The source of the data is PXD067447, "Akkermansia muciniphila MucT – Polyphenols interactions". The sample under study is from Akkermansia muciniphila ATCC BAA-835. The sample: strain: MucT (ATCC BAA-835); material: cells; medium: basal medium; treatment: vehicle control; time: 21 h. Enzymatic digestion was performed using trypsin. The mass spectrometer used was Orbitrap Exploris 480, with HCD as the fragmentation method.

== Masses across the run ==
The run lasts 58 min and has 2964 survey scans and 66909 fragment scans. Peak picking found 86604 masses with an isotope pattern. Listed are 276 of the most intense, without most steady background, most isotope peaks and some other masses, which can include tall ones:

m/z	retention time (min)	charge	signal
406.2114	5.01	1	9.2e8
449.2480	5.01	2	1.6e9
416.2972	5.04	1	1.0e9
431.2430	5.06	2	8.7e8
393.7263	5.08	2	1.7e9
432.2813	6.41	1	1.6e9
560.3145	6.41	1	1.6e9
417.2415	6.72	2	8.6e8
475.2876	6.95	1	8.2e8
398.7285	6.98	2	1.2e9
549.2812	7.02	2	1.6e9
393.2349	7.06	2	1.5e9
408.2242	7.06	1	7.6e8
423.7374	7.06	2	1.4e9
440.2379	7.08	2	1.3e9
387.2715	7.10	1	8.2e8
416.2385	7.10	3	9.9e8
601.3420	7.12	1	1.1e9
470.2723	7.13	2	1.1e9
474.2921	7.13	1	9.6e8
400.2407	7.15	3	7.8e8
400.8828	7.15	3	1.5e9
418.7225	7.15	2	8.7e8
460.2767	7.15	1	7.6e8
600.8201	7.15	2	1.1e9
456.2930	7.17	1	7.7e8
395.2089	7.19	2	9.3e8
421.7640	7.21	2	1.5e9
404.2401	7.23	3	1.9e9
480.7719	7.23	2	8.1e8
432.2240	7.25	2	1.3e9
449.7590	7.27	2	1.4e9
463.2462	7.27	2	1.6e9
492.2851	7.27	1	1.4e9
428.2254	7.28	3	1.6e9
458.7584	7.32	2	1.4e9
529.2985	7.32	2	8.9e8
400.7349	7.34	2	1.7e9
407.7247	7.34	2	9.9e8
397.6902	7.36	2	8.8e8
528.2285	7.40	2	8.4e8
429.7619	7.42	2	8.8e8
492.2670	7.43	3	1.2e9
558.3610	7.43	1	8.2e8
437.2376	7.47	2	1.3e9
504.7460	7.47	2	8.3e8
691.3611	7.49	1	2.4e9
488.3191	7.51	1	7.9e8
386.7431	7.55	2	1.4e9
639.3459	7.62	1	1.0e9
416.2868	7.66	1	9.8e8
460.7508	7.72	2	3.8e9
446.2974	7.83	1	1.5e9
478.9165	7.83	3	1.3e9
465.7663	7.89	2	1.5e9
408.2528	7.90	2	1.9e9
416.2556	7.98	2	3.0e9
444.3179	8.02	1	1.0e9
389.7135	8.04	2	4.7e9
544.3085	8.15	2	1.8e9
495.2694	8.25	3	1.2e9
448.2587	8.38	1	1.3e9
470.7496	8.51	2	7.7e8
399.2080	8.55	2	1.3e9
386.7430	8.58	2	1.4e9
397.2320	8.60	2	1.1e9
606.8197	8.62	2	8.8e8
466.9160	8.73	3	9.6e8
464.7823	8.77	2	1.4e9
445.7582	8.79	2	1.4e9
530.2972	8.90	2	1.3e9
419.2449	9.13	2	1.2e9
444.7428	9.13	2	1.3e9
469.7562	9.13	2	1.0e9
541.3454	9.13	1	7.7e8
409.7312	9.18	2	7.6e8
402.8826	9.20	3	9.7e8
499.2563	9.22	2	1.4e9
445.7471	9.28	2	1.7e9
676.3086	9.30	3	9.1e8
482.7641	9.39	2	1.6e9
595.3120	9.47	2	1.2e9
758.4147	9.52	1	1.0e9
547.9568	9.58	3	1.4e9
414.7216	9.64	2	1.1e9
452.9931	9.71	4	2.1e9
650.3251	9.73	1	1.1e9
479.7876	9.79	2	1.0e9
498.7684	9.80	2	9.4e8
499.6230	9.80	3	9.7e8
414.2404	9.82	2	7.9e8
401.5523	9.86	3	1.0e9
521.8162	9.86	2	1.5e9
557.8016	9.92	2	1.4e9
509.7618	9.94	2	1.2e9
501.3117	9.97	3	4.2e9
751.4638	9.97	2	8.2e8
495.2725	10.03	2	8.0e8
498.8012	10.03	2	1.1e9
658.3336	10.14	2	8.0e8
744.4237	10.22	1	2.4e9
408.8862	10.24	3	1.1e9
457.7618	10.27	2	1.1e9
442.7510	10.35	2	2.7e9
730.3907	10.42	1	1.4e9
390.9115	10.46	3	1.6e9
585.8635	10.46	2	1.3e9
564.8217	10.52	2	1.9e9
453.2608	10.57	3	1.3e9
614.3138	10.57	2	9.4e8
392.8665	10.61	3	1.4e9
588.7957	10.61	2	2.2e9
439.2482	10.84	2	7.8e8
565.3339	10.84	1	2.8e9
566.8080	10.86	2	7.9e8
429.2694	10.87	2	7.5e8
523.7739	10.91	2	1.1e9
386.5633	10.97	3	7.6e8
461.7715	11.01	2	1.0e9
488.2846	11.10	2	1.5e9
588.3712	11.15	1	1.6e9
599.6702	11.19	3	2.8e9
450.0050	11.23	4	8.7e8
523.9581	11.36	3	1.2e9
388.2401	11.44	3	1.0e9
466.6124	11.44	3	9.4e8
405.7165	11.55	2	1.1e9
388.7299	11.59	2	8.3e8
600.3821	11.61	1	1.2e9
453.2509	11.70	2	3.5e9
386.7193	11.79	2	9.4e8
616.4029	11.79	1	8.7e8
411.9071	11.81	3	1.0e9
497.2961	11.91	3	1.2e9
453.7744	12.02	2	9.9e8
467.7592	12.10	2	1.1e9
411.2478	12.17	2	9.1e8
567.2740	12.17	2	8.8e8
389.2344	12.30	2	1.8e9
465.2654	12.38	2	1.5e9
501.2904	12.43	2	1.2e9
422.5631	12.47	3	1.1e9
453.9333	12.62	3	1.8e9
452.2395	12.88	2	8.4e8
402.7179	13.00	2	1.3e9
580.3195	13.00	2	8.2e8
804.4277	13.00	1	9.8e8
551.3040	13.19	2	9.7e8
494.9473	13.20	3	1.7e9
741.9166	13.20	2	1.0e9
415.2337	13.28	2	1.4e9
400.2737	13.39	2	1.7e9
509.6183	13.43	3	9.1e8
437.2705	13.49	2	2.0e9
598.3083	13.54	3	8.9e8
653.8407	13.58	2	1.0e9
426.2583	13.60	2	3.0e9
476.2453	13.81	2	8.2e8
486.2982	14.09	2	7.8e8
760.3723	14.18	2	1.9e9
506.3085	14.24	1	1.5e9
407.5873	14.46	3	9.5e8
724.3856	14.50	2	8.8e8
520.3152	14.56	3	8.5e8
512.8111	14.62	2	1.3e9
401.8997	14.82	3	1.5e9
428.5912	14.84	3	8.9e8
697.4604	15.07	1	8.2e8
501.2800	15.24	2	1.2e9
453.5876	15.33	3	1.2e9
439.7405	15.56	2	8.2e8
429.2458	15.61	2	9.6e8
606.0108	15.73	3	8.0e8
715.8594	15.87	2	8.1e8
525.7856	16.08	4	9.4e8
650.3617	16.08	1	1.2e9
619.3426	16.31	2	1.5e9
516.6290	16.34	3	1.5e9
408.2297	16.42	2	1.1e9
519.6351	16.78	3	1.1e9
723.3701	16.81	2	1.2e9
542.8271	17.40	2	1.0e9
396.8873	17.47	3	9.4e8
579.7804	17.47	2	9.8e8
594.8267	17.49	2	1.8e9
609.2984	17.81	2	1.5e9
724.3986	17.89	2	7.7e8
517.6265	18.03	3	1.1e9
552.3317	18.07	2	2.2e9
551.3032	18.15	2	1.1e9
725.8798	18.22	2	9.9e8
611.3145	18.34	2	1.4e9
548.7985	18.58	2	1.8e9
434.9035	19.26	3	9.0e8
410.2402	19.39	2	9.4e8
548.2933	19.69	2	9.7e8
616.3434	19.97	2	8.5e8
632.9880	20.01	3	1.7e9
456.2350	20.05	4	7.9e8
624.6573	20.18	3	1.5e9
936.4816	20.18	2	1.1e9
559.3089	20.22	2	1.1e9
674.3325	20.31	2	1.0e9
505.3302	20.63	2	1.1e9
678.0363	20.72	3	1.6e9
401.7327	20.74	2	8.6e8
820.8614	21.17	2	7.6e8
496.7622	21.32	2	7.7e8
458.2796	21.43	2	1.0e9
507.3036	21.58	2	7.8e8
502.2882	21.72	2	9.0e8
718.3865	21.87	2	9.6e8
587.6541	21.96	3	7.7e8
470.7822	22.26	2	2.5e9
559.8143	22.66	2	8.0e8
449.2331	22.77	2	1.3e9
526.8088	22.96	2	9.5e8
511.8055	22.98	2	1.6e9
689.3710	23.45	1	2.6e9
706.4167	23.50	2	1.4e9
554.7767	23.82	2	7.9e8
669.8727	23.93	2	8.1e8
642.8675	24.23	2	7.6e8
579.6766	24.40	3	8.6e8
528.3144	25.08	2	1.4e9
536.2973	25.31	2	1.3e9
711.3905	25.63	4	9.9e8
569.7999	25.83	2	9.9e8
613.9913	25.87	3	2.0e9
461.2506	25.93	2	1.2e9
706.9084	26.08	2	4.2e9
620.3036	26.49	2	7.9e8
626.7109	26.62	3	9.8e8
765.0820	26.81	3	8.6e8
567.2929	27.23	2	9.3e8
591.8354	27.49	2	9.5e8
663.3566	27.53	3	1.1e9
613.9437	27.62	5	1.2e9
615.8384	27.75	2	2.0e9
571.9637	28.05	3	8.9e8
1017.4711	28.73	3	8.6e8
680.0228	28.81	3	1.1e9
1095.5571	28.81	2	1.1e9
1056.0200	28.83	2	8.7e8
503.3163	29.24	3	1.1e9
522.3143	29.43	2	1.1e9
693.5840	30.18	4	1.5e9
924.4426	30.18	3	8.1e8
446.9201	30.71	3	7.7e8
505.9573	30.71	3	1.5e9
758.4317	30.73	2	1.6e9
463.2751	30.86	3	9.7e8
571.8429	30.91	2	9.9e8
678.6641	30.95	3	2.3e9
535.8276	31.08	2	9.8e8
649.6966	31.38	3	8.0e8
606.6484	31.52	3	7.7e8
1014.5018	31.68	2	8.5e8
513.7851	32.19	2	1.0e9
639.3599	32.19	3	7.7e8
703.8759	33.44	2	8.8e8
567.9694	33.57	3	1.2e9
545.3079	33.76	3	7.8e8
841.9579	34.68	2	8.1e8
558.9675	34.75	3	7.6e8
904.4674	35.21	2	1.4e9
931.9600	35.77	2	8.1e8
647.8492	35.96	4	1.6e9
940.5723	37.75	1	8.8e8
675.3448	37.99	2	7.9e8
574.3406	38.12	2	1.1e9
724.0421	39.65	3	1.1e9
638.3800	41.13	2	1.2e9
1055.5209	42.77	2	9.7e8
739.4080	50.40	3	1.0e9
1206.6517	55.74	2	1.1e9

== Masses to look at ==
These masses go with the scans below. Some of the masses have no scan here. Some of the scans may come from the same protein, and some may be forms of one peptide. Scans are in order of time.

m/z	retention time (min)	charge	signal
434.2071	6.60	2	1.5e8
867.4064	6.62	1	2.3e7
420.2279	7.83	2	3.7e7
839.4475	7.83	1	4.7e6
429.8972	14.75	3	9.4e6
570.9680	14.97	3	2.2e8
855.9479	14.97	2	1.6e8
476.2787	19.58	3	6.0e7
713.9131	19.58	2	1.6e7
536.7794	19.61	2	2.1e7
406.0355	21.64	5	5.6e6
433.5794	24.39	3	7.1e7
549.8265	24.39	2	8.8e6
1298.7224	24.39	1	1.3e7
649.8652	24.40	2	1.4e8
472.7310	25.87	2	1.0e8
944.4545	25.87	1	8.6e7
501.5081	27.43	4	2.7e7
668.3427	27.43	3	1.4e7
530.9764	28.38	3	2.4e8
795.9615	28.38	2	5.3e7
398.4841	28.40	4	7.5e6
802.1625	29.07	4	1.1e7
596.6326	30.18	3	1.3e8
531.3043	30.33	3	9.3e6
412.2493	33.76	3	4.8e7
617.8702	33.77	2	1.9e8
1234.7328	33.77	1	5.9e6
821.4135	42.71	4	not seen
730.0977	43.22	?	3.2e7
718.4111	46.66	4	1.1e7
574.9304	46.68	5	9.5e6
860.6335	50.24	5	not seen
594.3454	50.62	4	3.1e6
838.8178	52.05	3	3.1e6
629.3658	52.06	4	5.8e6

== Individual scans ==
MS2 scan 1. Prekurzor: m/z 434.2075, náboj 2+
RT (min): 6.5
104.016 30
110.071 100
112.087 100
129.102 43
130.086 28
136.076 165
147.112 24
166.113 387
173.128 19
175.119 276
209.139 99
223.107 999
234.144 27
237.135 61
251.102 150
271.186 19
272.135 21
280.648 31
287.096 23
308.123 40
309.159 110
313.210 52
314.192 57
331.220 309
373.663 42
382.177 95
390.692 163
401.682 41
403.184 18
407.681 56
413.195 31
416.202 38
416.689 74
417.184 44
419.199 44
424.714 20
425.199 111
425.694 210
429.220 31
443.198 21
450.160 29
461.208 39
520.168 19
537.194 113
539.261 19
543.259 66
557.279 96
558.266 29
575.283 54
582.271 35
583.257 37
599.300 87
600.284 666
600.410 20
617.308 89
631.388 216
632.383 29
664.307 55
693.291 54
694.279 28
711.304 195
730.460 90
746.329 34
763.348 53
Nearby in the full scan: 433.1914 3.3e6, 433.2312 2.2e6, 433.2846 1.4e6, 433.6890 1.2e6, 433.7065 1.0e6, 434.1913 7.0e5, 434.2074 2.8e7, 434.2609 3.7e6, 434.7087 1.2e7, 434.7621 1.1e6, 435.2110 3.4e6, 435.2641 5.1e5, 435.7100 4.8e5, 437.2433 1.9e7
Potential peptides:
1) SYGNDRR	secure
Fragment annotation:
y1: 175.119
y2: 331.220
y4(2+): 280.648
y5: 617.308
y5(2+): 309.159
y6(2+): 390.692
b2: 251.102
b3: 308.123
b5: 537.194
b6: 693.291
y2-H2O: 313.210
y2-NH3: 314.192
y3-NH3: 429.220
y4-NH3: 543.259
y4-NH3(2+): 272.135
y5-H2O: 599.300
y5-NH3: 600.284
y6-NH3: 763.348
y6-NH3(2+): 382.177
b5-NH3: 520.168
a2: 223.107
prec-H2O(2+): 425.199
prec-NH3(2+): 425.694
int GND: 287.096
int GNDR: 443.198
int YGND: 450.160
Imm-R-NH3: 112.087
Imm-Y: 136.076

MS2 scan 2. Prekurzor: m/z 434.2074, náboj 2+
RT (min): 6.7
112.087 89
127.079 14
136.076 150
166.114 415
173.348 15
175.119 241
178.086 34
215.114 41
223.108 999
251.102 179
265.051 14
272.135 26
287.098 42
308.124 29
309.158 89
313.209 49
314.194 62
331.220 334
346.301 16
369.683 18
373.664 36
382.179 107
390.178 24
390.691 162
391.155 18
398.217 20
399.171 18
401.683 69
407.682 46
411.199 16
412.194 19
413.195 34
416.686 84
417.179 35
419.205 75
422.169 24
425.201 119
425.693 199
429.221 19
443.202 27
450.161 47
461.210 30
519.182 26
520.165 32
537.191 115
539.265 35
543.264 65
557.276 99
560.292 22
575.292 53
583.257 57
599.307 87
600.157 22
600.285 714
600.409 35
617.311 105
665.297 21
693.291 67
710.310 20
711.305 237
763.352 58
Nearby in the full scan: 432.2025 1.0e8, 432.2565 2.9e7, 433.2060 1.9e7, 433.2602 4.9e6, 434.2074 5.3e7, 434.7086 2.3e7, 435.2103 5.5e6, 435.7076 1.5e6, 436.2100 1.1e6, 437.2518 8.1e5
The same precursor as scan 1 and at about the same time. Shared peaks include that scan's b3, b5, b6, y1, y2, y5, y5(2+) and y6(2+).
Potential peptides:
1) SYGNDRR	secure
Fragment annotation:
y1: 175.119
y2: 331.220
y4: 560.292
y5: 617.311
y5(2+): 309.158
y6(2+): 390.691
b2: 251.102
b3: 308.124
b4: 422.169
b5: 537.191
b6: 693.291
y2-H2O: 313.209
y2-NH3: 314.194
y3-NH3: 429.221
y4-NH3: 543.264
y4-NH3(2+): 272.135
y5-H2O: 599.307
y5-NH3: 600.285
y6-NH3: 763.352
y6-NH3(2+): 382.179
b5-H2O: 519.182
b5-NH3: 520.165
a2: 223.108
a6: 665.297
prec-H2O(2+): 425.201
prec-NH3(2+): 425.693
int GND: 287.098
int GNDR: 443.202
int YGND: 450.161
Imm-R-NH3: 112.087
Imm-Y: 136.076

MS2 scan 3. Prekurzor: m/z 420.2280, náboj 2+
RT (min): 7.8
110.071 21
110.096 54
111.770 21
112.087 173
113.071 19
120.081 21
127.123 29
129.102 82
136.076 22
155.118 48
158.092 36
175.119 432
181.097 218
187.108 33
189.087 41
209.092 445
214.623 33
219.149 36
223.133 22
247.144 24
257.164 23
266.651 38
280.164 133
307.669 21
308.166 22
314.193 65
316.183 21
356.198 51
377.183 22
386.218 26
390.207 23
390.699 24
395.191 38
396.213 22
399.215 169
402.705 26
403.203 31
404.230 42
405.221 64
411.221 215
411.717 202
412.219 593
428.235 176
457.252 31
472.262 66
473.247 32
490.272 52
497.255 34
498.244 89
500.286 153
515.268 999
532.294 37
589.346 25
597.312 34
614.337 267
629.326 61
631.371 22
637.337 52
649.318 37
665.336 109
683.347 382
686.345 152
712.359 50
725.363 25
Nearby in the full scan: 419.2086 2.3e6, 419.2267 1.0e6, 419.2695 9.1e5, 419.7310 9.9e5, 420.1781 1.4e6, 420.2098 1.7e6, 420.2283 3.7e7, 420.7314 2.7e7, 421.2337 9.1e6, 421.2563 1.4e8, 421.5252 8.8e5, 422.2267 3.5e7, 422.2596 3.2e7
Potential peptides:
1) [Gln->pyro-Glu]-QPVSNRR	probable
Fragment annotation:
y1: 175.119
y4: 532.294
y4(2+): 266.651
y5: 631.371
y5(2+): 316.183
b2: 209.092
b3: 308.166
b4: 395.191
b6: 665.336
y1-NH3: 158.092
y2-NH3: 314.193
y3-NH3: 428.235
y4-NH3: 515.268
y5-NH3: 614.337
y5-NH3(2+): 307.669
y6-NH3(2+): 356.198
b4-H2O: 377.183
a2: 181.097
a3: 280.164
a6: 637.337
prec-H2O(2+): 411.221
prec-NH3(2+): 411.717
int VS: 187.108
int VSNR: 457.252
Imm-R-NH3: 112.087

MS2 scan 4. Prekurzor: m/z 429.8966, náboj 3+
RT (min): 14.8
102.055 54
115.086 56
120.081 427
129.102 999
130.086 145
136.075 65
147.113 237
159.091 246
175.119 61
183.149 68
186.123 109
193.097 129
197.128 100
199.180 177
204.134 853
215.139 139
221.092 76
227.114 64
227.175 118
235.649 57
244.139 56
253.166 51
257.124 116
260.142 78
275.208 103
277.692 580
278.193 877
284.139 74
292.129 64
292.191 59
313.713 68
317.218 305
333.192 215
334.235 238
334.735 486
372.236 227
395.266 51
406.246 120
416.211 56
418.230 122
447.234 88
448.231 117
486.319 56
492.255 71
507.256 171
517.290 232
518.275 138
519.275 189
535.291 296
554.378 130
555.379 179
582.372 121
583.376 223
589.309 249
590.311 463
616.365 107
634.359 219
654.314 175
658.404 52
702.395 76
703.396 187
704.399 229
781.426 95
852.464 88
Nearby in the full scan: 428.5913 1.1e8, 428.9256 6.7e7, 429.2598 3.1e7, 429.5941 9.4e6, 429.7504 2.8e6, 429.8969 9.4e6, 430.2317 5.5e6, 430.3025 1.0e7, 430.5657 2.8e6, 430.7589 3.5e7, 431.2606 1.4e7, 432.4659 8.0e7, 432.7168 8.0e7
Potential peptides:
1) SKGYAFVEMKK	secure
Fragment annotation:
y1: 147.113
y2: 275.208
y3: 406.246
y4: 535.291
y5: 634.359
y6: 781.426
y7: 852.464
b5: 507.256
y1-H2O: 129.102
y1-NH3: 130.086
int GYA: 292.129
Imm-E: 102.055
Imm-F: 120.081
Imm-Y: 136.075
Probably mixed in: SRKPIIAANWK, charge 3, m/z 428.59; its peaks: b2 244.139, y2 333.192, b3 372.236, y3 447.234, y4 518.275, b5 582.372, y5 589.309, y6 702.395

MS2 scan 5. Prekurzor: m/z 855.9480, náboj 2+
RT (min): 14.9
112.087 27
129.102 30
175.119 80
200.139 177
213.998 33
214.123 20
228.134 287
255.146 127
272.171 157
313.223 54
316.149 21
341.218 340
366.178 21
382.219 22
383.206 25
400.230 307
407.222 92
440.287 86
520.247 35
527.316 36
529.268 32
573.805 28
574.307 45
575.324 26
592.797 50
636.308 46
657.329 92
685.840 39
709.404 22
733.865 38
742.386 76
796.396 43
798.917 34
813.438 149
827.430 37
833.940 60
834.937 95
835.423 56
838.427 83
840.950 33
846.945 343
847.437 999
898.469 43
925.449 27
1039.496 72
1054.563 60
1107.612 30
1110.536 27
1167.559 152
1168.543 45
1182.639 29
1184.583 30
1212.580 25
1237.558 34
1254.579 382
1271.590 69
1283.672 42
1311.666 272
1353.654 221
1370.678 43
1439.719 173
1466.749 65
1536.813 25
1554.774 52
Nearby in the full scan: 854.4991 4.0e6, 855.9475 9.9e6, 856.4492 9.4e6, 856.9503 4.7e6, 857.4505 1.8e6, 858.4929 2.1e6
Potential peptides:
1) NLLVSGANERQEQPR	secure
Fragment annotation:
y1: 175.119
y2: 272.171
y3: 400.230
y4: 529.268
y5: 657.329
y6: 813.438
y10: 1184.583
y10(2+): 592.797
y11: 1271.590
y11(2+): 636.308
y12: 1370.678
y12(2+): 685.840
y13(2+): 742.386
y14(2+): 798.917
b2: 228.134
b3: 341.218
b4: 440.287
b5: 527.316
b9: 898.469
b10: 1054.563
b11: 1182.639
b12: 1311.666
b13: 1439.719
y2-NH3: 255.146
y3-H2O: 382.219
y3-NH3: 383.206
y6-NH3: 796.396
y7-NH3: 925.449
y8-NH3: 1039.496
y8-NH3(2+): 520.247
y9-NH3: 1110.536
y10-NH3: 1167.559
y11-NH3: 1254.579
y12-NH3: 1353.654
y13-NH3: 1466.749
y13-NH3(2+): 733.865
a2: 200.139
a3: 313.223
a12: 1283.672
prec-H2O(2+): 846.945
prec-NH3(2+): 847.437
Imm-R-NH3: 112.087

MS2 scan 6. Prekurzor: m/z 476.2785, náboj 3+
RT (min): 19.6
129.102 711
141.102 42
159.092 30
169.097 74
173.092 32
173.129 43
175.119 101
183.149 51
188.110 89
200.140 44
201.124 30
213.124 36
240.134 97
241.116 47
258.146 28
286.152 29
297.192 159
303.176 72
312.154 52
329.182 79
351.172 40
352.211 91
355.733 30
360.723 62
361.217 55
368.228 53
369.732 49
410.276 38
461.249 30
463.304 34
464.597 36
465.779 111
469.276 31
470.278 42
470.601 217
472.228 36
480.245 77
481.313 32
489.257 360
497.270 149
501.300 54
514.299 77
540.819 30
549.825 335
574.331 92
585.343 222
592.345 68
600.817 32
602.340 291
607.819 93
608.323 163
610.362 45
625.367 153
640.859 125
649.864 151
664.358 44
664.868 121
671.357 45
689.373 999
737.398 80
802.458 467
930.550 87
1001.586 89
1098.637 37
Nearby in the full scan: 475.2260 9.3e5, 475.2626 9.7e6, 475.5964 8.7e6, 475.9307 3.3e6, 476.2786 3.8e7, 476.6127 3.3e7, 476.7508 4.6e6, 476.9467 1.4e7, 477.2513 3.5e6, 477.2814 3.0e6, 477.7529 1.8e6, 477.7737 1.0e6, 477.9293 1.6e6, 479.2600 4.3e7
Potential peptides:
1) KEAPAKLSLWQR	secure
Fragment annotation:
y1: 175.119
y2: 303.176
y3: 489.257
y4: 602.340
y5: 689.373
y6: 802.458
y7: 930.550
y7(2+): 465.779
y8: 1001.586
y8(2+): 501.300
y9: 1098.637
y9(2+): 549.825
y10(2+): 585.343
y11(2+): 649.864
b2: 258.146
b3: 329.182
b5: 497.270
b6: 625.367
b7(2+): 369.732
y2-NH3: 286.152
y3-NH3: 472.228
y5-H2O: 671.357
y9-H2O(2+): 540.819
y11-H2O(2+): 640.859
b2-H2O: 240.134
b2-NH3: 241.116
b3-NH3: 312.154
b5-NH3: 480.245
b7-H2O(2+): 360.723
b7-NH3(2+): 361.217
a5: 469.276
prec-H2O(3+): 470.278
prec-NH3(3+): 470.601
int AP-CO: 141.102
int AP: 169.097
int LS-CO: 173.129
int AK: 200.140
int LS: 201.124
int PAK: 297.192
int APAK: 368.228
int PAKL: 410.276
Imm-W: 159.092

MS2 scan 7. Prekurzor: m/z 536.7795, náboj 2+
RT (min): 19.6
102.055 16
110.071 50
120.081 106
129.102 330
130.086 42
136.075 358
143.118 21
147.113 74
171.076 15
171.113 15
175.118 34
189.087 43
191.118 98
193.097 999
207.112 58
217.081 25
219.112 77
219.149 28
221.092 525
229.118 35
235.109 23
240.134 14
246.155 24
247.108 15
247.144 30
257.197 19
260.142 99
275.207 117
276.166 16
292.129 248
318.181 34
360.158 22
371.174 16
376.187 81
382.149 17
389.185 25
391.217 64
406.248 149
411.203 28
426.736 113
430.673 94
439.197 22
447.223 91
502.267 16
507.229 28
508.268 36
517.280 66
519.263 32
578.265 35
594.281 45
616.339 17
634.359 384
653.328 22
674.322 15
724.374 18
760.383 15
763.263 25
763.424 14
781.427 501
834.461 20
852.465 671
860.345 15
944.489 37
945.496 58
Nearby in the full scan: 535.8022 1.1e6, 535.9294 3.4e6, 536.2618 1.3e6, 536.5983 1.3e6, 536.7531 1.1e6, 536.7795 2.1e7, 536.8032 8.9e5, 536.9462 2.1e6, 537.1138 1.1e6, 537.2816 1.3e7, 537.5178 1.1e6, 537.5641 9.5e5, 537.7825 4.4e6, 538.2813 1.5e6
Against scan 4, the neutral mass is about 215.12 Da lighter. Recurring here: that scan's y1, y2, y3, y5, y6 and y7. Shifted by that mass: scan 4's b5 to 292.129 (b3 here).
Potential peptides:
1) GYAFVEMKK	secure
Fragment annotation:
y1: 147.113
y2: 275.207
y3: 406.248
y5: 634.359
y6: 781.427
y6(2+): 391.217
y7: 852.465
y7(2+): 426.736
y8(2+): 508.268
b2: 221.092
b3: 292.129
b4: 439.197
y1-H2O: 129.102
y1-NH3: 130.086
y2-H2O: 257.197
y4-H2O: 517.280
y7-H2O: 834.461
a2: 193.097
a4: 411.203
int AF-CO: 191.118
int YA-CO: 207.112
int AF: 219.112
int FV-CO: 219.149
int VE: 229.118
int YA: 235.109
int FV: 247.144
int MK: 260.142
int AFV: 318.181
int VEM: 360.158
int EMK-H2O: 371.174
int FVE: 376.187
int EMK: 389.185
int AFVE: 447.223
int FVEM: 507.229
Imm-E: 102.055
Imm-F: 120.081
Imm-Y: 136.075

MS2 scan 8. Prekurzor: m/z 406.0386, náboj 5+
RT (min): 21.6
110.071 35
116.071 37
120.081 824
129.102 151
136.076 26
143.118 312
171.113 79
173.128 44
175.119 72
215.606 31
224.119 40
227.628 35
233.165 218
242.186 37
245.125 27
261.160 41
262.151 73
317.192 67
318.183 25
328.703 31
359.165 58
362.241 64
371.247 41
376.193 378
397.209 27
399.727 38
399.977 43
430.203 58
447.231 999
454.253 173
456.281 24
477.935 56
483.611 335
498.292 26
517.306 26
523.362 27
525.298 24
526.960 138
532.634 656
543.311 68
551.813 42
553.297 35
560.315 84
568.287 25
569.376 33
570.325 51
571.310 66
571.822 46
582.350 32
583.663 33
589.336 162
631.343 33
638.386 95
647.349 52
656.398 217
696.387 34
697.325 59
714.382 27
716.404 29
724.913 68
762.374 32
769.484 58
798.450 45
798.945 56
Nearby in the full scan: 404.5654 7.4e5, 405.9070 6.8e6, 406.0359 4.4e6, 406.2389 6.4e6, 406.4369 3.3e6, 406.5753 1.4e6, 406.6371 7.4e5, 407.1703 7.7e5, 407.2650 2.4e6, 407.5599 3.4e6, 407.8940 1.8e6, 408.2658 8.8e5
Potential peptides:
1) FLGLFGIRPSKNNKHAAR	probable
Fragment annotation:
y1: 175.119
y3: 317.192
y4: 454.253
y4(2+): 227.628
y5: 582.350
y6: 696.387
y13(2+): 724.913
y13(3+): 483.611
y14(2+): 798.450
y14(3+): 532.634
y15(3+): 570.325
y16(3+): 589.336
b2: 261.160
b3: 318.183
y7-NH3(2+): 397.209
y10-NH3(2+): 553.297
y11-NH3(2+): 631.343
y13-NH3(2+): 716.404
b5-H2O: 560.315
b13-NH3(2+): 714.382
a2: 233.165
int LG-CO: 143.118
int LG: 171.113
Imm-H: 110.071
Imm-F: 120.081
y14(2+) M+1: 798.945

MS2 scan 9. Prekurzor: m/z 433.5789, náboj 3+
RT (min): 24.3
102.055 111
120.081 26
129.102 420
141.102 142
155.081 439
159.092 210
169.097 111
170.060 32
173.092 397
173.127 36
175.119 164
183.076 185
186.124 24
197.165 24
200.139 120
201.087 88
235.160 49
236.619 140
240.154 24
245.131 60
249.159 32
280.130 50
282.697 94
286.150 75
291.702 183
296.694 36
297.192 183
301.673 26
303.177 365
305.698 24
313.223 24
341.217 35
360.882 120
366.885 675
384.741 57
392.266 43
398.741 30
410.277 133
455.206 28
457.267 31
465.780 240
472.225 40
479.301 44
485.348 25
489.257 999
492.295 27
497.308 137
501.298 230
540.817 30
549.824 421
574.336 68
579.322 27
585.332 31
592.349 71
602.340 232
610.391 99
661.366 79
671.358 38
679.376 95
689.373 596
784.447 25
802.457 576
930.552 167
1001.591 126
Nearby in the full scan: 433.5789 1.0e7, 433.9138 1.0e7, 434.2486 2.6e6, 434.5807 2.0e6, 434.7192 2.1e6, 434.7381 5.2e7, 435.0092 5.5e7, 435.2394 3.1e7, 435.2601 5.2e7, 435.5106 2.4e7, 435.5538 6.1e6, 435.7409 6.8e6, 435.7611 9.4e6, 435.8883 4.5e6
Compared with scan 6, the neutral mass is about 128.10 Da lighter. Shared peaks include scan 6's y4, y5, y6, y7, y7(2+), y8, y8(2+) and y9(2+). Shifted by that mass: that scan's b3 to 201.087 (b2 here).
Potential peptides:
1) EAPAKLSLWQR	secure
Fragment annotation:
y1: 175.119
y2: 303.177
y3: 489.257
y3(2+): 245.131
y4: 602.340
y4(2+): 301.673
y5: 689.373
y6: 802.457
y7: 930.552
y7(2+): 465.780
y8: 1001.591
y8(2+): 501.298
y9(2+): 549.824
y9(3+): 366.885
b2: 201.087
y2-NH3: 286.150
y3-NH3: 472.225
y3-NH3(2+): 236.619
y5-H2O: 671.358
y6-H2O: 784.447
y7-NH3(2+): 457.267
y8-H2O(2+): 492.295
y9-H2O(2+): 540.817
b2-H2O: 183.076
b3-H2O: 280.130
b6-H2O: 592.349
b7-H2O: 679.376
a1: 102.055
a2: 173.092
int AP-CO: 141.102
int AP: 169.097
int AK: 200.139
int PAK: 297.192
int AKL: 313.223
int PAKL: 410.277
int PAKLS: 497.308
int PAKLSL: 610.391
Imm-W: 159.092

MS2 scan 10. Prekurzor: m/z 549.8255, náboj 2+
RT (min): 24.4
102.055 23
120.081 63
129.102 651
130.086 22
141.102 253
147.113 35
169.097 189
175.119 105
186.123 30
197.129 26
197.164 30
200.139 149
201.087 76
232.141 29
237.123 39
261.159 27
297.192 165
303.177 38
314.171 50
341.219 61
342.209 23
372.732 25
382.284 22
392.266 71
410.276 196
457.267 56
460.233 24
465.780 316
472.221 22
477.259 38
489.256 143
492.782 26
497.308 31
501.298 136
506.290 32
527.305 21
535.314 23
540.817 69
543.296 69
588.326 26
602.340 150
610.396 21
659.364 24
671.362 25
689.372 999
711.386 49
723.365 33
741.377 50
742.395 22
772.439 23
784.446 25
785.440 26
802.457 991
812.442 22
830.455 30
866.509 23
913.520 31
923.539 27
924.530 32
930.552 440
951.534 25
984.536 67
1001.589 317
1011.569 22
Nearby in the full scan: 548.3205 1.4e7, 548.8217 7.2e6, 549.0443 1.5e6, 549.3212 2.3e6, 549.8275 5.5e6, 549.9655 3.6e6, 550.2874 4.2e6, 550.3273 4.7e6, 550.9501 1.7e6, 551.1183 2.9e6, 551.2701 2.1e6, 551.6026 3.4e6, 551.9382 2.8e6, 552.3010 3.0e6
Against scan 9, the neutral mass is about 200.08 Da lighter. The two peak together, so the shorter may have broken off the longer in the ion source. The peaks in common include that scan's y3, y4, y5, y6, y7, y7(2+), y8 and y8(2+).
Potential peptides:
1) PAKLSLWQR	secure
Fragment annotation:
y1: 175.119
y2: 303.177
y3: 489.256
y4: 602.340
y5: 689.372
y6: 802.457
y7: 930.552
y7(2+): 465.780
y8: 1001.589
y8(2+): 501.298
b2: 169.097
b3: 297.192
b4: 410.276
b5: 497.308
b6: 610.396
b8: 924.530
y5-H2O: 671.362
y6-H2O: 784.446
y7-NH3: 913.520
y7-NH3(2+): 457.267
y8-NH3(2+): 492.782
b4-H2O: 392.266
b4-NH3(2+): 197.129
a2: 141.102
a4: 382.284
prec-H2O(2+): 540.817
int AK: 200.139

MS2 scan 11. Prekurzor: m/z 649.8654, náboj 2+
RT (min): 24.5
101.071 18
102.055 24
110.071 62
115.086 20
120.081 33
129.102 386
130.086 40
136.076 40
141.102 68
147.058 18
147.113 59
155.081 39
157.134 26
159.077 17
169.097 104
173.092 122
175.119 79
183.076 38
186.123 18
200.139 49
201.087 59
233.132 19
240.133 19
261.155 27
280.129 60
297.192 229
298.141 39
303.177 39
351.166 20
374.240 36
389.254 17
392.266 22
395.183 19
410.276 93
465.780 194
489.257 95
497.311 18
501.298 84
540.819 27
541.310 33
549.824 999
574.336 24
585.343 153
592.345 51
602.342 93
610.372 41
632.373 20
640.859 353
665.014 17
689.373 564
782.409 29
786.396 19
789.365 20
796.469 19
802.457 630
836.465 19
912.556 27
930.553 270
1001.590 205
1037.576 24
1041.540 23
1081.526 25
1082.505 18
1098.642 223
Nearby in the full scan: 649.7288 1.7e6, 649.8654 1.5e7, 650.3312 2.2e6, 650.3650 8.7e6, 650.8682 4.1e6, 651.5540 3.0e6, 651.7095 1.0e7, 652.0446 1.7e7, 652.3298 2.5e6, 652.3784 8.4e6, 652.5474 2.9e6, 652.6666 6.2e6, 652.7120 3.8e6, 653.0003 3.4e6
The same neutral mass as scan 9, at another charge and at about the same time. Shared peaks include that scan's y4, y5, y6, y7, y7(2+), y8, y8(2+) and y9(2+).
Potential peptides:
1) EAPAKLSLWQR	secure
Fragment annotation:
y1: 175.119
y2: 303.177
y3: 489.257
y4: 602.342
y5: 689.373
y6: 802.457
y7: 930.553
y7(2+): 465.780
y8: 1001.590
y8(2+): 501.298
y9: 1098.642
y9(2+): 549.824
y10(2+): 585.343
b2: 201.087
b3: 298.141
y9-H2O(2+): 540.819
y9-NH3(2+): 541.310
b2-H2O: 183.076
b3-H2O: 280.129
b4-H2O: 351.166
b5-H2O(2+): 240.133
b6-H2O: 592.345
a1: 102.055
a2: 173.092
prec-H2O(2+): 640.859
int AP-CO: 141.102
int AP: 169.097
int AK: 200.139
int PAK: 297.192
int PAKL: 410.276
int PAKLS: 497.311
Imm-Q: 101.071

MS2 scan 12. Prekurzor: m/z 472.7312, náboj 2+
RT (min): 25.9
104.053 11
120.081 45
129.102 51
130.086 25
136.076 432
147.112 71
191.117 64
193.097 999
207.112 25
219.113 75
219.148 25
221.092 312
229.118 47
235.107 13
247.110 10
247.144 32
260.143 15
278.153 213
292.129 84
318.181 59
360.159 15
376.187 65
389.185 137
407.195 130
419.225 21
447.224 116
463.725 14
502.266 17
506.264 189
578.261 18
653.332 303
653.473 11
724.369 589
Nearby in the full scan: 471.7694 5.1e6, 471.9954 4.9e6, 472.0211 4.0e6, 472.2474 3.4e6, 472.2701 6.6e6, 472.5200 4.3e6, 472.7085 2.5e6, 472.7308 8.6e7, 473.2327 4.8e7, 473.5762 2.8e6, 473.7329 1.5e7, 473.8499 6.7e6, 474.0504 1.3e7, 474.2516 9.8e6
Compared with scan 7, this peptide measures about 128.10 Da lighter. Shared peaks include that scan's b2, b3 and y1. Moved by the same mass: scan 7's y3 to 278.153 (y2 here), y5 to 506.264 (y4 here), y6 to 653.332 (y5 here), y7 to 724.369 (y6 here).
Potential peptides:
1) GYAFVEMK	secure
Fragment annotation:
y1: 147.112
y2: 278.153
y3: 407.195
y4: 506.264
y5: 653.332
y6: 724.369
b2: 221.092
b3: 292.129
y1-H2O: 129.102
y1-NH3: 130.086
y2-H2O: 260.143
y3-H2O: 389.185
a2: 193.097
prec-H2O(2+): 463.725
int AF-CO: 191.117
int YA-CO: 207.112
int AF: 219.113
int FV-CO: 219.148
int VE: 229.118
int YA: 235.107
int FV: 247.144
int AFV: 318.181
int VEM: 360.159
int FVE: 376.187
int AFVE: 447.224
Imm-M: 104.053
Imm-F: 120.081
Imm-Y: 136.076

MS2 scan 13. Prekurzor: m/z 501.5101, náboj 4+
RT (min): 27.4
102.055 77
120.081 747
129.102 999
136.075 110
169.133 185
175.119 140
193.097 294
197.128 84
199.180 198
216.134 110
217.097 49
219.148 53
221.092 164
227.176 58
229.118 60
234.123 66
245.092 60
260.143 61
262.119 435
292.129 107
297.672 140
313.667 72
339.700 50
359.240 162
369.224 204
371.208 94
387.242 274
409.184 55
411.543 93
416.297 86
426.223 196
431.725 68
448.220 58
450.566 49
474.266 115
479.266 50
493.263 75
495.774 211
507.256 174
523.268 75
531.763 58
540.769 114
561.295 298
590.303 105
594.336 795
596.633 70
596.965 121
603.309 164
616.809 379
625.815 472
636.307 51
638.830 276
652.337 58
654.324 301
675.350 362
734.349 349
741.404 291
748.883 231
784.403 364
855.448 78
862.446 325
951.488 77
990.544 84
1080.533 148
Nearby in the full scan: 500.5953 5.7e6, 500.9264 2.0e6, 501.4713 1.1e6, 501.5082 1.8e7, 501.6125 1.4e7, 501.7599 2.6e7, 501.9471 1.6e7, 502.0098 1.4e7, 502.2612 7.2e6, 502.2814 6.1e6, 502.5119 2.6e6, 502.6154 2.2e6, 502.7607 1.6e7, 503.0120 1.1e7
Relative to scan 4, the neutral mass is about 715.34 Da heavier. The peaks in common include scan 4's b5. Shifted by that mass: that scan's y1 to 862.446 (y7 here), y2 to 990.544 (y8 here).
Potential peptides:
1) SKGYAFVEMKKMEDAIR	secure
Fragment annotation:
y1: 175.119
y3: 359.240
y4: 474.266
y5: 603.309
y6: 734.349
y7: 862.446
y7(2+): 431.725
y8: 990.544
y8(2+): 495.774
y9(2+): 561.295
y10(2+): 625.815
y11(2+): 675.350
y11(3+): 450.566
y12(2+): 748.883
y13(2+): 784.403
y13(3+): 523.268
y15(3+): 596.633
b2: 216.134
b5: 507.256
b6: 654.324
y10-H2O(2+): 616.809
b6-H2O: 636.307
int GY-CO: 193.097
int GY: 221.092
int VE: 229.118
int MK: 260.143
int GYA: 292.129
Imm-E: 102.055
Imm-F: 120.081
Imm-Y: 136.075
y15(3+) M+1: 596.965

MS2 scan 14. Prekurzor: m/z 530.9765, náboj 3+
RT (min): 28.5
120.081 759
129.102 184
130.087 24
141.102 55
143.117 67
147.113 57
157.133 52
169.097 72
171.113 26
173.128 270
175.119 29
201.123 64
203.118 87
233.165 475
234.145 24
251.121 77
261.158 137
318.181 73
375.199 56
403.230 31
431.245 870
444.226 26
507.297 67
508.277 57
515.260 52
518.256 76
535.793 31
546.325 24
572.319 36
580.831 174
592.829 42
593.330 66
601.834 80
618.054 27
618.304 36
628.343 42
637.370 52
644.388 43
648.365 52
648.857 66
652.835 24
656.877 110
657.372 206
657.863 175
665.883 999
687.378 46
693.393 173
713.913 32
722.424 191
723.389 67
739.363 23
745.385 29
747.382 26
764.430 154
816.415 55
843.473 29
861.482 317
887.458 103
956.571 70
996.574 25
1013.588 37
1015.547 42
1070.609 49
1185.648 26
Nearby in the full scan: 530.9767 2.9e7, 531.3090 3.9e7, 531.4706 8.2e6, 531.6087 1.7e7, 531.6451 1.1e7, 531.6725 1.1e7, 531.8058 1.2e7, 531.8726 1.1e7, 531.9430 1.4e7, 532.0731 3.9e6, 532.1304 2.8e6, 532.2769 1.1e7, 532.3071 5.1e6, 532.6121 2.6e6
Compared with scan 8, the neutral mass is about 435.25 Da lighter. Recurring here: scan 8's b2 and b3. Shifted by that mass, divided by the ion's charge: scan 8's y13(2+) to 507.297 (y9(2+) here), y14(2+) to 580.831 (y10(2+) here).
Potential peptides:
1) FLGLFGIRPSKNNK	secure
Fragment annotation:
y1: 147.113
y3: 375.199
y6: 687.378
y7: 843.473
y8: 956.571
y9: 1013.588
y9(2+): 507.297
y10(2+): 580.831
y11(2+): 637.370
y13(2+): 722.424
b2: 261.158
b3: 318.181
b12(2+): 665.883
y1-H2O: 129.102
y1-NH3: 130.087
y5-H2O: 572.319
b10-H2O: 1070.609
b12-H2O(2+): 656.877
b12-NH3(2+): 657.372
a2: 233.165
int LG-CO: 143.117
int LG: 171.113
Imm-F: 120.081
Probably mixed in: FMEGLKAANIDLDR, charge 3, m/z 531.61; its peaks: y1 175.119, y3 403.230, y4 518.256, y6 745.385, y7 816.415, y8 887.458, y9 1015.547

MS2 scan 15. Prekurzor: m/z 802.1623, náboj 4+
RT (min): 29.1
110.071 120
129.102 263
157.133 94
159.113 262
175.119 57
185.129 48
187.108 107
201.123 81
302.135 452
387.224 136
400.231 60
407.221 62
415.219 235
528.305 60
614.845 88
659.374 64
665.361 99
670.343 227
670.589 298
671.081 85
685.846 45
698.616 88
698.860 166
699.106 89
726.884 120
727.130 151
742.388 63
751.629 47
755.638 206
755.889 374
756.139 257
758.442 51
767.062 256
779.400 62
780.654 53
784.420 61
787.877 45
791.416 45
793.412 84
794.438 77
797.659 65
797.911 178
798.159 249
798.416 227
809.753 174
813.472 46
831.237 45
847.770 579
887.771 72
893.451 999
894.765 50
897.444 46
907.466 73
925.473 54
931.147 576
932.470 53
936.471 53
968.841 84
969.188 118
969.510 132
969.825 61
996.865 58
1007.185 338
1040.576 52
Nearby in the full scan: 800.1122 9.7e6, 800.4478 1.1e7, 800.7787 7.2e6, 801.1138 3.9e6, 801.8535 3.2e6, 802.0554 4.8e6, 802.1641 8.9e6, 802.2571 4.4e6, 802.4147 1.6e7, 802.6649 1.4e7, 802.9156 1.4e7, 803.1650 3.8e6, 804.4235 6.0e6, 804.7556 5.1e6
Against scan 5, the neutral mass is about 1494.74 Da heavier. Recurring here: scan 5's y1, y3, y12(2+) and y13(2+).
Potential peptides:
1) SVDILHNQPFMGRNLLVSGANERQEQPR	probable
Fragment annotation:
y1: 175.119
y3: 400.231
y6(2+): 407.221
y12(2+): 685.846
y13(2+): 742.388
y20(3+): 767.062
y21(3+): 809.753
y22(3+): 847.770
y23(3+): 893.451
y24(3+): 931.147
y25(3+): 968.841
y25(4+): 726.884
y26(3+): 1007.185
y26(4+): 755.638
b2: 187.108
b3: 302.135
b4: 415.219
b5: 528.305
b6: 665.361
b7: 779.400
b8: 907.466
b22(3+): 798.416
y16-NH3(2+): 925.473
a2: 159.113
a4: 387.224
prec-H2O(4+): 797.659
prec-NH3(4+): 797.911
Imm-H: 110.071
y25(4+) M+1: 727.130
y26(4+) M+1: 755.889
y26(4+) M+2: 756.139
prec-NH3(4+) M+1: 798.159

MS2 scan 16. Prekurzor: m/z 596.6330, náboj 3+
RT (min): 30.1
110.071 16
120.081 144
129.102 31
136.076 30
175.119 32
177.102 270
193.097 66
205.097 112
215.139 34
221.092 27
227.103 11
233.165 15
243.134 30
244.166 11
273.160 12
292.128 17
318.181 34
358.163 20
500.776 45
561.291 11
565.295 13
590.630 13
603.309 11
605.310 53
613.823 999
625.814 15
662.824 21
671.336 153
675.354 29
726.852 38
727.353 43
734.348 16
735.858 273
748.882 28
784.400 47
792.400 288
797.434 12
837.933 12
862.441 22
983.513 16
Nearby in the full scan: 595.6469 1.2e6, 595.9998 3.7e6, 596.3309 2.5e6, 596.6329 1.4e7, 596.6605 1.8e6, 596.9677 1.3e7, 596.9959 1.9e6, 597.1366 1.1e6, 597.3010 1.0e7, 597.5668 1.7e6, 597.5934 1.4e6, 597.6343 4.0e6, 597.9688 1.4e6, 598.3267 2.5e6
Relative to scan 13, this peptide measures about 215.13 Da lighter. Shared peaks include that scan's y5, y6, y7, y9(2+), y10(2+), y11(2+), y12(2+) and y13(2+). Shifted by that mass: scan 13's b5 to 292.128 (b3 here).
Potential peptides:
1) GYAFVEMKKMEDAIR	secure
Fragment annotation:
y1: 175.119
y5: 603.309
y6: 734.348
y7: 862.441
y9(2+): 561.291
y10(2+): 625.814
y11(2+): 675.354
y12(2+): 748.882
y13(2+): 784.400
b2: 221.092
b3: 292.128
a2: 193.097
prec-H2O(3+): 590.630
Imm-F: 120.081
Imm-Y: 136.076

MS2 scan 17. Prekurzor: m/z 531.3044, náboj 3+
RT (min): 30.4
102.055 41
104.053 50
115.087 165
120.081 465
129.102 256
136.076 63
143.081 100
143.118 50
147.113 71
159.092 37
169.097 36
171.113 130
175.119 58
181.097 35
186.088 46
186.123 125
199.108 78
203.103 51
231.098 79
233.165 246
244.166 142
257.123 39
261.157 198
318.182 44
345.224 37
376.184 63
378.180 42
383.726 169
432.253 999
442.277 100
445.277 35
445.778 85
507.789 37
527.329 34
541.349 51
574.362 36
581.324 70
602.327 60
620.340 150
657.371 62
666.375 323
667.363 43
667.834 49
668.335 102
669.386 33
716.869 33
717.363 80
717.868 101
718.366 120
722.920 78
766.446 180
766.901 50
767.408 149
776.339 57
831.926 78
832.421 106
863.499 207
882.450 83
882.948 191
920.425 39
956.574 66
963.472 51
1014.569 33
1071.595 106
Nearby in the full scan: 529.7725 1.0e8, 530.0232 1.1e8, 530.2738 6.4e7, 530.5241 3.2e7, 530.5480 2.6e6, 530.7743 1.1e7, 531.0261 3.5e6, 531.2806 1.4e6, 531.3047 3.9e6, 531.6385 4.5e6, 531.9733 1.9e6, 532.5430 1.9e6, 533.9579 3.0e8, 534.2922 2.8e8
Compared with scan 14, this peptide measures about 0.98 Da heavier. The peaks in common include scan 14's b3 and y1. Moved by the same mass, divided by the ion's charge: that scan's b12(2+) to 666.375, y3 to 376.184, y9 to 1014.569, y9(2+) to 507.789, y10(2+) to 581.324.
Potential peptides:
1) FLGLFGIRPSKN[Deamidated]NK	uncertain
2) FLGLFGIRPSKNN[Deamidated]K	uncertain
These differ only in where the modification sits.
Fragment annotation (first sequence):
y1: 147.113
y3: 376.184
y9: 1014.569
y9(2+): 507.789
y10(2+): 581.324
y13(2+): 722.920
b3: 318.182
b12(2+): 666.375
y1-H2O: 129.102
b10-NH3: 1071.595
b12-H2O(2+): 657.371
a2: 233.165
Imm-F: 120.081

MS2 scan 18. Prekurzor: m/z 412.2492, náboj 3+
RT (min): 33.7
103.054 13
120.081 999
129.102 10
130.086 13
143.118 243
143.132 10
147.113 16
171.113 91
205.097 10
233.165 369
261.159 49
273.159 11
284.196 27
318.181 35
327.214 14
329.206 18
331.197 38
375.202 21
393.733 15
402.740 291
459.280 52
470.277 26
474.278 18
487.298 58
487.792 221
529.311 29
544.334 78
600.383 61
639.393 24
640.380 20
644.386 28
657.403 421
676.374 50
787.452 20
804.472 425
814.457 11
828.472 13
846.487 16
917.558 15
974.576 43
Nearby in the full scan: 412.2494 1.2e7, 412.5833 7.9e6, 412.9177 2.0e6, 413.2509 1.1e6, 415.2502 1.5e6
Compared with scan 14, the neutral mass is about 356.18 Da lighter. Shared peaks include scan 14's b2, b3 and y1. Shifted by that mass, divided by the ion's charge: scan 14's y6 to 331.197 (y3 here), y7 to 487.298 (y4 here), y8 to 600.383 (y5 here), y9 to 657.403 (y6 here), y9(2+) to 329.206 (y6(2+) here).
Potential peptides:
1) FLGLFGIRPSK	secure
Fragment annotation:
y1: 147.113
y3: 331.197
y4: 487.298
y5: 600.383
y6: 657.403
y6(2+): 329.206
y7: 804.472
y7(2+): 402.740
y8: 917.558
y8(2+): 459.280
y9: 974.576
y9(2+): 487.792
y10(2+): 544.334
b2: 261.159
b3: 318.181
y1-H2O: 129.102
y1-NH3: 130.086
y4-NH3: 470.277
y6-H2O: 639.393
y6-NH3: 640.380
y7-NH3: 787.452
y7-H2O(2+): 393.733
a2: 233.165
int LG-CO: 143.118
int LG: 171.113
int FG: 205.097
int LGL: 284.196
int GIR: 327.214
int GLFG: 375.202
Imm-F: 120.081

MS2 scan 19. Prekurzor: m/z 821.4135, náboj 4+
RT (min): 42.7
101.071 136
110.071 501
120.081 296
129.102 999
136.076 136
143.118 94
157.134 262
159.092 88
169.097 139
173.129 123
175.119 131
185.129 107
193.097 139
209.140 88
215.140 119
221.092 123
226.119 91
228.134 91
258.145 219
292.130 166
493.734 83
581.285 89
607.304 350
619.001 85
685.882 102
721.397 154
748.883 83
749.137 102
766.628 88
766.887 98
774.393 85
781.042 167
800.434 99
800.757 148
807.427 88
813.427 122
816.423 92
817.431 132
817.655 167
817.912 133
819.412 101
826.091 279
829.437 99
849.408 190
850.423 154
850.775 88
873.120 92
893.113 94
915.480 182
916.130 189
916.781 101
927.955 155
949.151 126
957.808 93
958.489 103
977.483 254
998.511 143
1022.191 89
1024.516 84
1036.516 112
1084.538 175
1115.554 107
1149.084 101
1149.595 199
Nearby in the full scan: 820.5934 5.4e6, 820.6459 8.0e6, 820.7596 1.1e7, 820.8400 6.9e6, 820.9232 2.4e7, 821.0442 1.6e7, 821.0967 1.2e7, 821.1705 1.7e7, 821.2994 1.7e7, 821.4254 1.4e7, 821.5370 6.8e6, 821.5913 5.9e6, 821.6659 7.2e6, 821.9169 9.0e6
Relative to scan 16, the neutral mass is about 1494.75 Da heavier. Shared peaks include scan 16's b2, b3 and y1.
Potential peptides:
1) GYAFVEMKKMEDAIRSVDILHNQPFMGR	uncertain
Fragment annotation:
y1: 175.119
y5: 607.304
y7: 849.408
y8(2+): 493.734
b2: 221.092
b3: 292.130
b20(2+): 1149.084
b9-H2O: 1036.516
a2: 193.097
Imm-Q: 101.071
Imm-H: 110.071
Imm-F: 120.081
Imm-Y: 136.076
b20(2+) M+1: 1149.595

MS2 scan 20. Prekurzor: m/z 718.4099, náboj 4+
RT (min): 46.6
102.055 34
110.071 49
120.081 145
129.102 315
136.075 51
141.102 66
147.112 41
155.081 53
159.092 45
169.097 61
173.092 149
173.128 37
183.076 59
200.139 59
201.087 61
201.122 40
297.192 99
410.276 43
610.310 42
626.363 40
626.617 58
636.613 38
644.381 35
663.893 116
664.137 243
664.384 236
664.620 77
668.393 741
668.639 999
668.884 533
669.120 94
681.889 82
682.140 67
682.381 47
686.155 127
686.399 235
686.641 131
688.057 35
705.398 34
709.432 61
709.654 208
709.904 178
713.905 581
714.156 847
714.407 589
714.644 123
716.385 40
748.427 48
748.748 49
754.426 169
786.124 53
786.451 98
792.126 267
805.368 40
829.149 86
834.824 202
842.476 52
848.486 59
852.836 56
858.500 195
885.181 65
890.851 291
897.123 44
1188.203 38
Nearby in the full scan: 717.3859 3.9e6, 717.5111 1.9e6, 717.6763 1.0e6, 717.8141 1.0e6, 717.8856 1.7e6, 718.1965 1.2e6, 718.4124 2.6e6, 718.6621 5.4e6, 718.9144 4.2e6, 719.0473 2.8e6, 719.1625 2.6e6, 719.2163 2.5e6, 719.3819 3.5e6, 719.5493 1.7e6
Potential peptides:
1) EAPAKLSLWQRFLGLFGIRPSKNNK	probable
Fragment annotation:
y1: 147.112
y19(3+): 754.426
y20(3+): 792.126
y21(3+): 834.824
y22(3+): 858.500
y23(3+): 890.851
y23(4+): 668.393
b2: 201.087
b12(2+): 714.407
y1-H2O: 129.102
b2-H2O: 183.076
b12-H2O(2+): 705.398
a1: 102.055
a2: 173.092
prec-H2O(4+): 713.905
prec-NH3(4+): 714.156
int PAK: 297.192
int PAKL: 410.276
Imm-F: 120.081
Imm-W: 159.092
y23(4+) M+1: 668.639
y23(4+) M+2: 668.884

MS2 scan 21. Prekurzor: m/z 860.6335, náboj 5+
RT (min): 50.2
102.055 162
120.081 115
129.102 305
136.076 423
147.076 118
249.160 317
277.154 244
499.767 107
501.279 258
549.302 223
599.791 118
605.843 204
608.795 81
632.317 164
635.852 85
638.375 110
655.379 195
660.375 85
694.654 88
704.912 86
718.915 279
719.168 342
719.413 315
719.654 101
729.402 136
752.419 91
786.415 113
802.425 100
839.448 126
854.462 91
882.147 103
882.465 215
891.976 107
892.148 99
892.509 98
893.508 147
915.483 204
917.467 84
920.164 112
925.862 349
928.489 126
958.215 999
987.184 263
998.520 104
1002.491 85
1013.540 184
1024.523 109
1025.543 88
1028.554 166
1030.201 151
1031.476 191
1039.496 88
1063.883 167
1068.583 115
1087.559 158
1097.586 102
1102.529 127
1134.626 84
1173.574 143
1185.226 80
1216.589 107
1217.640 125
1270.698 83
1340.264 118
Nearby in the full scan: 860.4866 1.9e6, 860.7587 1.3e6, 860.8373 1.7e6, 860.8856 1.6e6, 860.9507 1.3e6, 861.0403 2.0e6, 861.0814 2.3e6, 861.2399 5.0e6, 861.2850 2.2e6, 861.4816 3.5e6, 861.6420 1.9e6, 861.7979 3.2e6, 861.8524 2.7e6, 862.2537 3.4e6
Potential peptides:
1) LYVGNLSYEATESDLEDVFKGIGEVNSVEIIYNPRTHK	probable
Fragment annotation:
y5: 638.375
y6: 752.419
y7: 915.483
y8: 1028.554
y10: 1270.698
y10(2+): 635.852
y16(2+): 928.489
y18(2+): 1013.540
y26(3+): 987.184
y27(3+): 1030.201
y28(3+): 1063.883
y29(3+): 1087.559
b2: 277.154
b6: 660.375
b9: 1039.496
y1-H2O: 129.102
y19-H2O(2+): 1068.583
b7-H2O: 729.402
a2: 249.160
Imm-E: 102.055
Imm-F: 120.081
Imm-Y: 136.076

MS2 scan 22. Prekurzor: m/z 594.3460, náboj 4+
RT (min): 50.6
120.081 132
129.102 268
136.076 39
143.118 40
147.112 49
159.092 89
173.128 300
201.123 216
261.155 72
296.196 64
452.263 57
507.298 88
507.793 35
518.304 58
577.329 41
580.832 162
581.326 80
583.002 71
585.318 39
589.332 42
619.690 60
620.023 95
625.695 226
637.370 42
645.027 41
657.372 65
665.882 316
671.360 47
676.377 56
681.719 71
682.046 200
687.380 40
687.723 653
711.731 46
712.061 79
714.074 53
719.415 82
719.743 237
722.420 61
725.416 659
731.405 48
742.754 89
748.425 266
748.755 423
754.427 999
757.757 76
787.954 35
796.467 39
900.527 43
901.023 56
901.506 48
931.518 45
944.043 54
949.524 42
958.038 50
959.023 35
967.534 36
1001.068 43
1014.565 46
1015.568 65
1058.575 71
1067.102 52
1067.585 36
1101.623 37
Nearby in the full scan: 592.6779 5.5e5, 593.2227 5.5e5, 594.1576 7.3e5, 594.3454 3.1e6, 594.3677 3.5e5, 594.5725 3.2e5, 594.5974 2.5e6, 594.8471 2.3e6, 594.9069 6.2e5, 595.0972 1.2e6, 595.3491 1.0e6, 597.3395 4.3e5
Compared with scan 20, this peptide measures about 496.26 Da lighter. Shared peaks include scan 20's y1 and y19(3+). Moved by the same mass, divided by the ion's charge: scan 20's y23(3+) to 725.416 (y18(3+) here).
Potential peptides:
1) LSLWQRFLGLFGIRPSKNNK	secure
Fragment annotation:
y1: 147.112
y2: 261.155
y6: 687.380
y9(2+): 507.298
y10(2+): 580.832
y11(2+): 637.370
y12(2+): 665.882
y13(2+): 722.420
y15(3+): 583.002
y16(3+): 625.695
y17(3+): 687.723
y18(3+): 725.416
y19(3+): 754.427
b2: 201.123
b7: 931.518
b9: 1101.623
y1-H2O: 129.102
y12-NH3(2+): 657.372
b3-H2O: 296.196
a2: 173.128
Imm-F: 120.081
Imm-W: 159.092

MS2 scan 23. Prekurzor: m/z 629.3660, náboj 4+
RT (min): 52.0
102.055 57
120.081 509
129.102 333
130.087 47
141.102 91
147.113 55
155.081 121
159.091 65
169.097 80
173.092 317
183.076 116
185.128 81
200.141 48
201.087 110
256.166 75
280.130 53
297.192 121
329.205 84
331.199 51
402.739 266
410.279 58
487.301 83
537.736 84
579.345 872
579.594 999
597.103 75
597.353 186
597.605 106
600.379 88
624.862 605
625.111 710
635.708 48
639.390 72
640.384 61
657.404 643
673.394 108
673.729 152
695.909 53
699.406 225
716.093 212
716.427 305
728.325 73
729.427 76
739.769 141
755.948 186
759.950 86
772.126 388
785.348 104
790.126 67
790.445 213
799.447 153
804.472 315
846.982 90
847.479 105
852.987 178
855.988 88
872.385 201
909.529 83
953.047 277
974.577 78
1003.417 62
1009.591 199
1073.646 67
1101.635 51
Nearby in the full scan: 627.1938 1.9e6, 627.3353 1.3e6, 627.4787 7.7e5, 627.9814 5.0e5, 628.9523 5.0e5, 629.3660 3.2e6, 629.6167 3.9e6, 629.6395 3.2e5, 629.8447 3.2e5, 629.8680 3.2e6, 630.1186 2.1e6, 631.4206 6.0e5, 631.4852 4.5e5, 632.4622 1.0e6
Compared with scan 20, this peptide measures about 356.18 Da lighter. The peaks in common include that scan's b2 and y1. Moved by the same mass, divided by the ion's charge: that scan's y19(3+) to 635.708 (y16(3+) here), y20(3+) to 673.394 (y17(3+) here), y21(3+) to 716.093 (y18(3+) here), y22(3+) to 739.769 (y19(3+) here), y23(3+) to 772.126 (y20(3+) here).
Potential peptides:
1) EAPAKLSLWQRFLGLFGIRPSK	secure
Fragment annotation:
y1: 147.113
y3: 331.199
y4: 487.301
y5: 600.379
y6: 657.404
y6(2+): 329.205
y7: 804.472
y7(2+): 402.739
y9: 974.577
y13(2+): 759.950
y14(2+): 852.987
y15(2+): 909.529
y16(2+): 953.047
y16(3+): 635.708
y17(2+): 1009.591
y17(3+): 673.394
y18(2+): 1073.646
y18(3+): 716.093
y19(3+): 739.769
y20(3+): 772.126
y20(4+): 579.345
y21(4+): 597.103
b2: 201.087
b14(2+): 799.447
b15(2+): 855.988
y1-H2O: 129.102
y1-NH3: 130.087
y6-H2O: 639.390
y6-NH3: 640.384
b2-H2O: 183.076
b3-H2O: 280.130
b14-H2O(2+): 790.445
b15-H2O(2+): 846.982
b15-NH3(2+): 847.479
a1: 102.055
a2: 173.092
prec-H2O(4+): 624.862
prec-NH3(4+): 625.111
int AP-CO: 141.102
int AP: 169.097
int AK: 200.141
int PAK: 297.192
int PAKL: 410.279
Imm-F: 120.081
Imm-W: 159.091
y20(4+) M+1: 579.594
y21(4+) M+1: 597.353
y21(4+) M+2: 597.605
y17(3+) M+1: 673.729
y18(3+) M+1: 716.427

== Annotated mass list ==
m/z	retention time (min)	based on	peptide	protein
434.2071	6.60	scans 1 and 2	SYGNDRR	RNP-1 like RNA-binding protein (B2UQR4)
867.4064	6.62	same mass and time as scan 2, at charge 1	SYGNDRR	RNP-1 like RNA-binding protein (B2UQR4)
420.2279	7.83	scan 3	[Gln->pyro-Glu]-QPVSNRR	RNP-1 like RNA-binding protein (B2UQR4)
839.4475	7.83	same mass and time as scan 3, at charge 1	[Gln->pyro-Glu]-QPVSNRR	RNP-1 like RNA-binding protein (B2UQR4)
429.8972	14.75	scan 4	SKGYAFVEMKK	RNP-1 like RNA-binding protein (B2UQR4)
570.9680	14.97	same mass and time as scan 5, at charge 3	NLLVSGANERQEQPR	RNP-1 like RNA-binding protein (B2UQR4)
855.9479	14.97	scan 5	NLLVSGANERQEQPR	RNP-1 like RNA-binding protein (B2UQR4)
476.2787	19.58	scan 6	KEAPAKLSLWQR	RNP-1 like RNA-binding protein (B2UQR4)
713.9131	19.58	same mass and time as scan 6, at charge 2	KEAPAKLSLWQR	RNP-1 like RNA-binding protein (B2UQR4)
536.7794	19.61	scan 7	GYAFVEMKK	RNP-1 like RNA-binding protein (B2UQR4)
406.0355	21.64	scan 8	FLGLFGIRPSKNNKHAAR	RNP-1 like RNA-binding protein (B2UQR4)
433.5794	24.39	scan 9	EAPAKLSLWQR	RNP-1 like RNA-binding protein (B2UQR4)
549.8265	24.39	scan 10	PAKLSLWQR	RNP-1 like RNA-binding protein (B2UQR4)
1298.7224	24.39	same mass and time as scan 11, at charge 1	EAPAKLSLWQR	RNP-1 like RNA-binding protein (B2UQR4)
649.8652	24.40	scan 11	EAPAKLSLWQR	RNP-1 like RNA-binding protein (B2UQR4)
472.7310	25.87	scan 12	GYAFVEMK	RNP-1 like RNA-binding protein (B2UQR4)
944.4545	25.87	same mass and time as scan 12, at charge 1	GYAFVEMK	RNP-1 like RNA-binding protein (B2UQR4)
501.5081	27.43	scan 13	SKGYAFVEMKKMEDAIR	RNP-1 like RNA-binding protein (B2UQR4)
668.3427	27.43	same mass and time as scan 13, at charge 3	SKGYAFVEMKKMEDAIR	RNP-1 like RNA-binding protein (B2UQR4)
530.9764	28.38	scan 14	FLGLFGIRPSKNNK	RNP-1 like RNA-binding protein (B2UQR4)
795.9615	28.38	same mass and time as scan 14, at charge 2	FLGLFGIRPSKNNK	RNP-1 like RNA-binding protein (B2UQR4)
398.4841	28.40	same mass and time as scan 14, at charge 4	FLGLFGIRPSKNNK	RNP-1 like RNA-binding protein (B2UQR4)
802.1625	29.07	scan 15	SVDILHNQPFMGRNLLVSGANERQEQPR	RNP-1 like RNA-binding protein (B2UQR4)
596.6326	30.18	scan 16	GYAFVEMKKMEDAIR	RNP-1 like RNA-binding protein (B2UQR4)
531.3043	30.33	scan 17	FLGLFGIRPSKN[Deamidated]NK (site uncertain)	RNP-1 like RNA-binding protein (B2UQR4)
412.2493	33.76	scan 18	FLGLFGIRPSK	RNP-1 like RNA-binding protein (B2UQR4)
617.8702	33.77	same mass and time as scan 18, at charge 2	FLGLFGIRPSK	RNP-1 like RNA-binding protein (B2UQR4)
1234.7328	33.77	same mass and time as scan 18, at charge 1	FLGLFGIRPSK	RNP-1 like RNA-binding protein (B2UQR4)
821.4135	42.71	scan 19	GYAFVEMKKMEDAIRSVDILHNQPFMGR (uncertain)	RNP-1 like RNA-binding protein (B2UQR4), if the peptide is right
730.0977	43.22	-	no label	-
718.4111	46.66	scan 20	EAPAKLSLWQRFLGLFGIRPSKNNK	RNP-1 like RNA-binding protein (B2UQR4)
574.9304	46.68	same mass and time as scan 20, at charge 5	EAPAKLSLWQRFLGLFGIRPSKNNK	RNP-1 like RNA-binding protein (B2UQR4)
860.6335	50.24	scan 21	LYVGNLSYEATESDLEDVFKGIGEVNSVEIIYNPRTHK	RNP-1 like RNA-binding protein (B2UQR4)
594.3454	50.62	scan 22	LSLWQRFLGLFGIRPSKNNK	RNP-1 like RNA-binding protein (B2UQR4)
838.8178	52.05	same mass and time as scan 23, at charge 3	EAPAKLSLWQRFLGLFGIRPSK	RNP-1 like RNA-binding protein (B2UQR4)
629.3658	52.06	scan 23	EAPAKLSLWQRFLGLFGIRPSK	RNP-1 like RNA-binding protein (B2UQR4)

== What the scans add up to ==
- Scans 1, 2, 3, 4, 5, 6, 7, 8, 9, 10, 11, 12, 13, 14, 15, 16, 17, 18, 20, 21, 22 and 23: 19 peptides of RNP-1 like RNA-binding protein (Amuc_0967, B2UQR4). These scans cover residues 24-30, 41-70 and 94-183 of its 221 residues. Scan 19 may belong here too.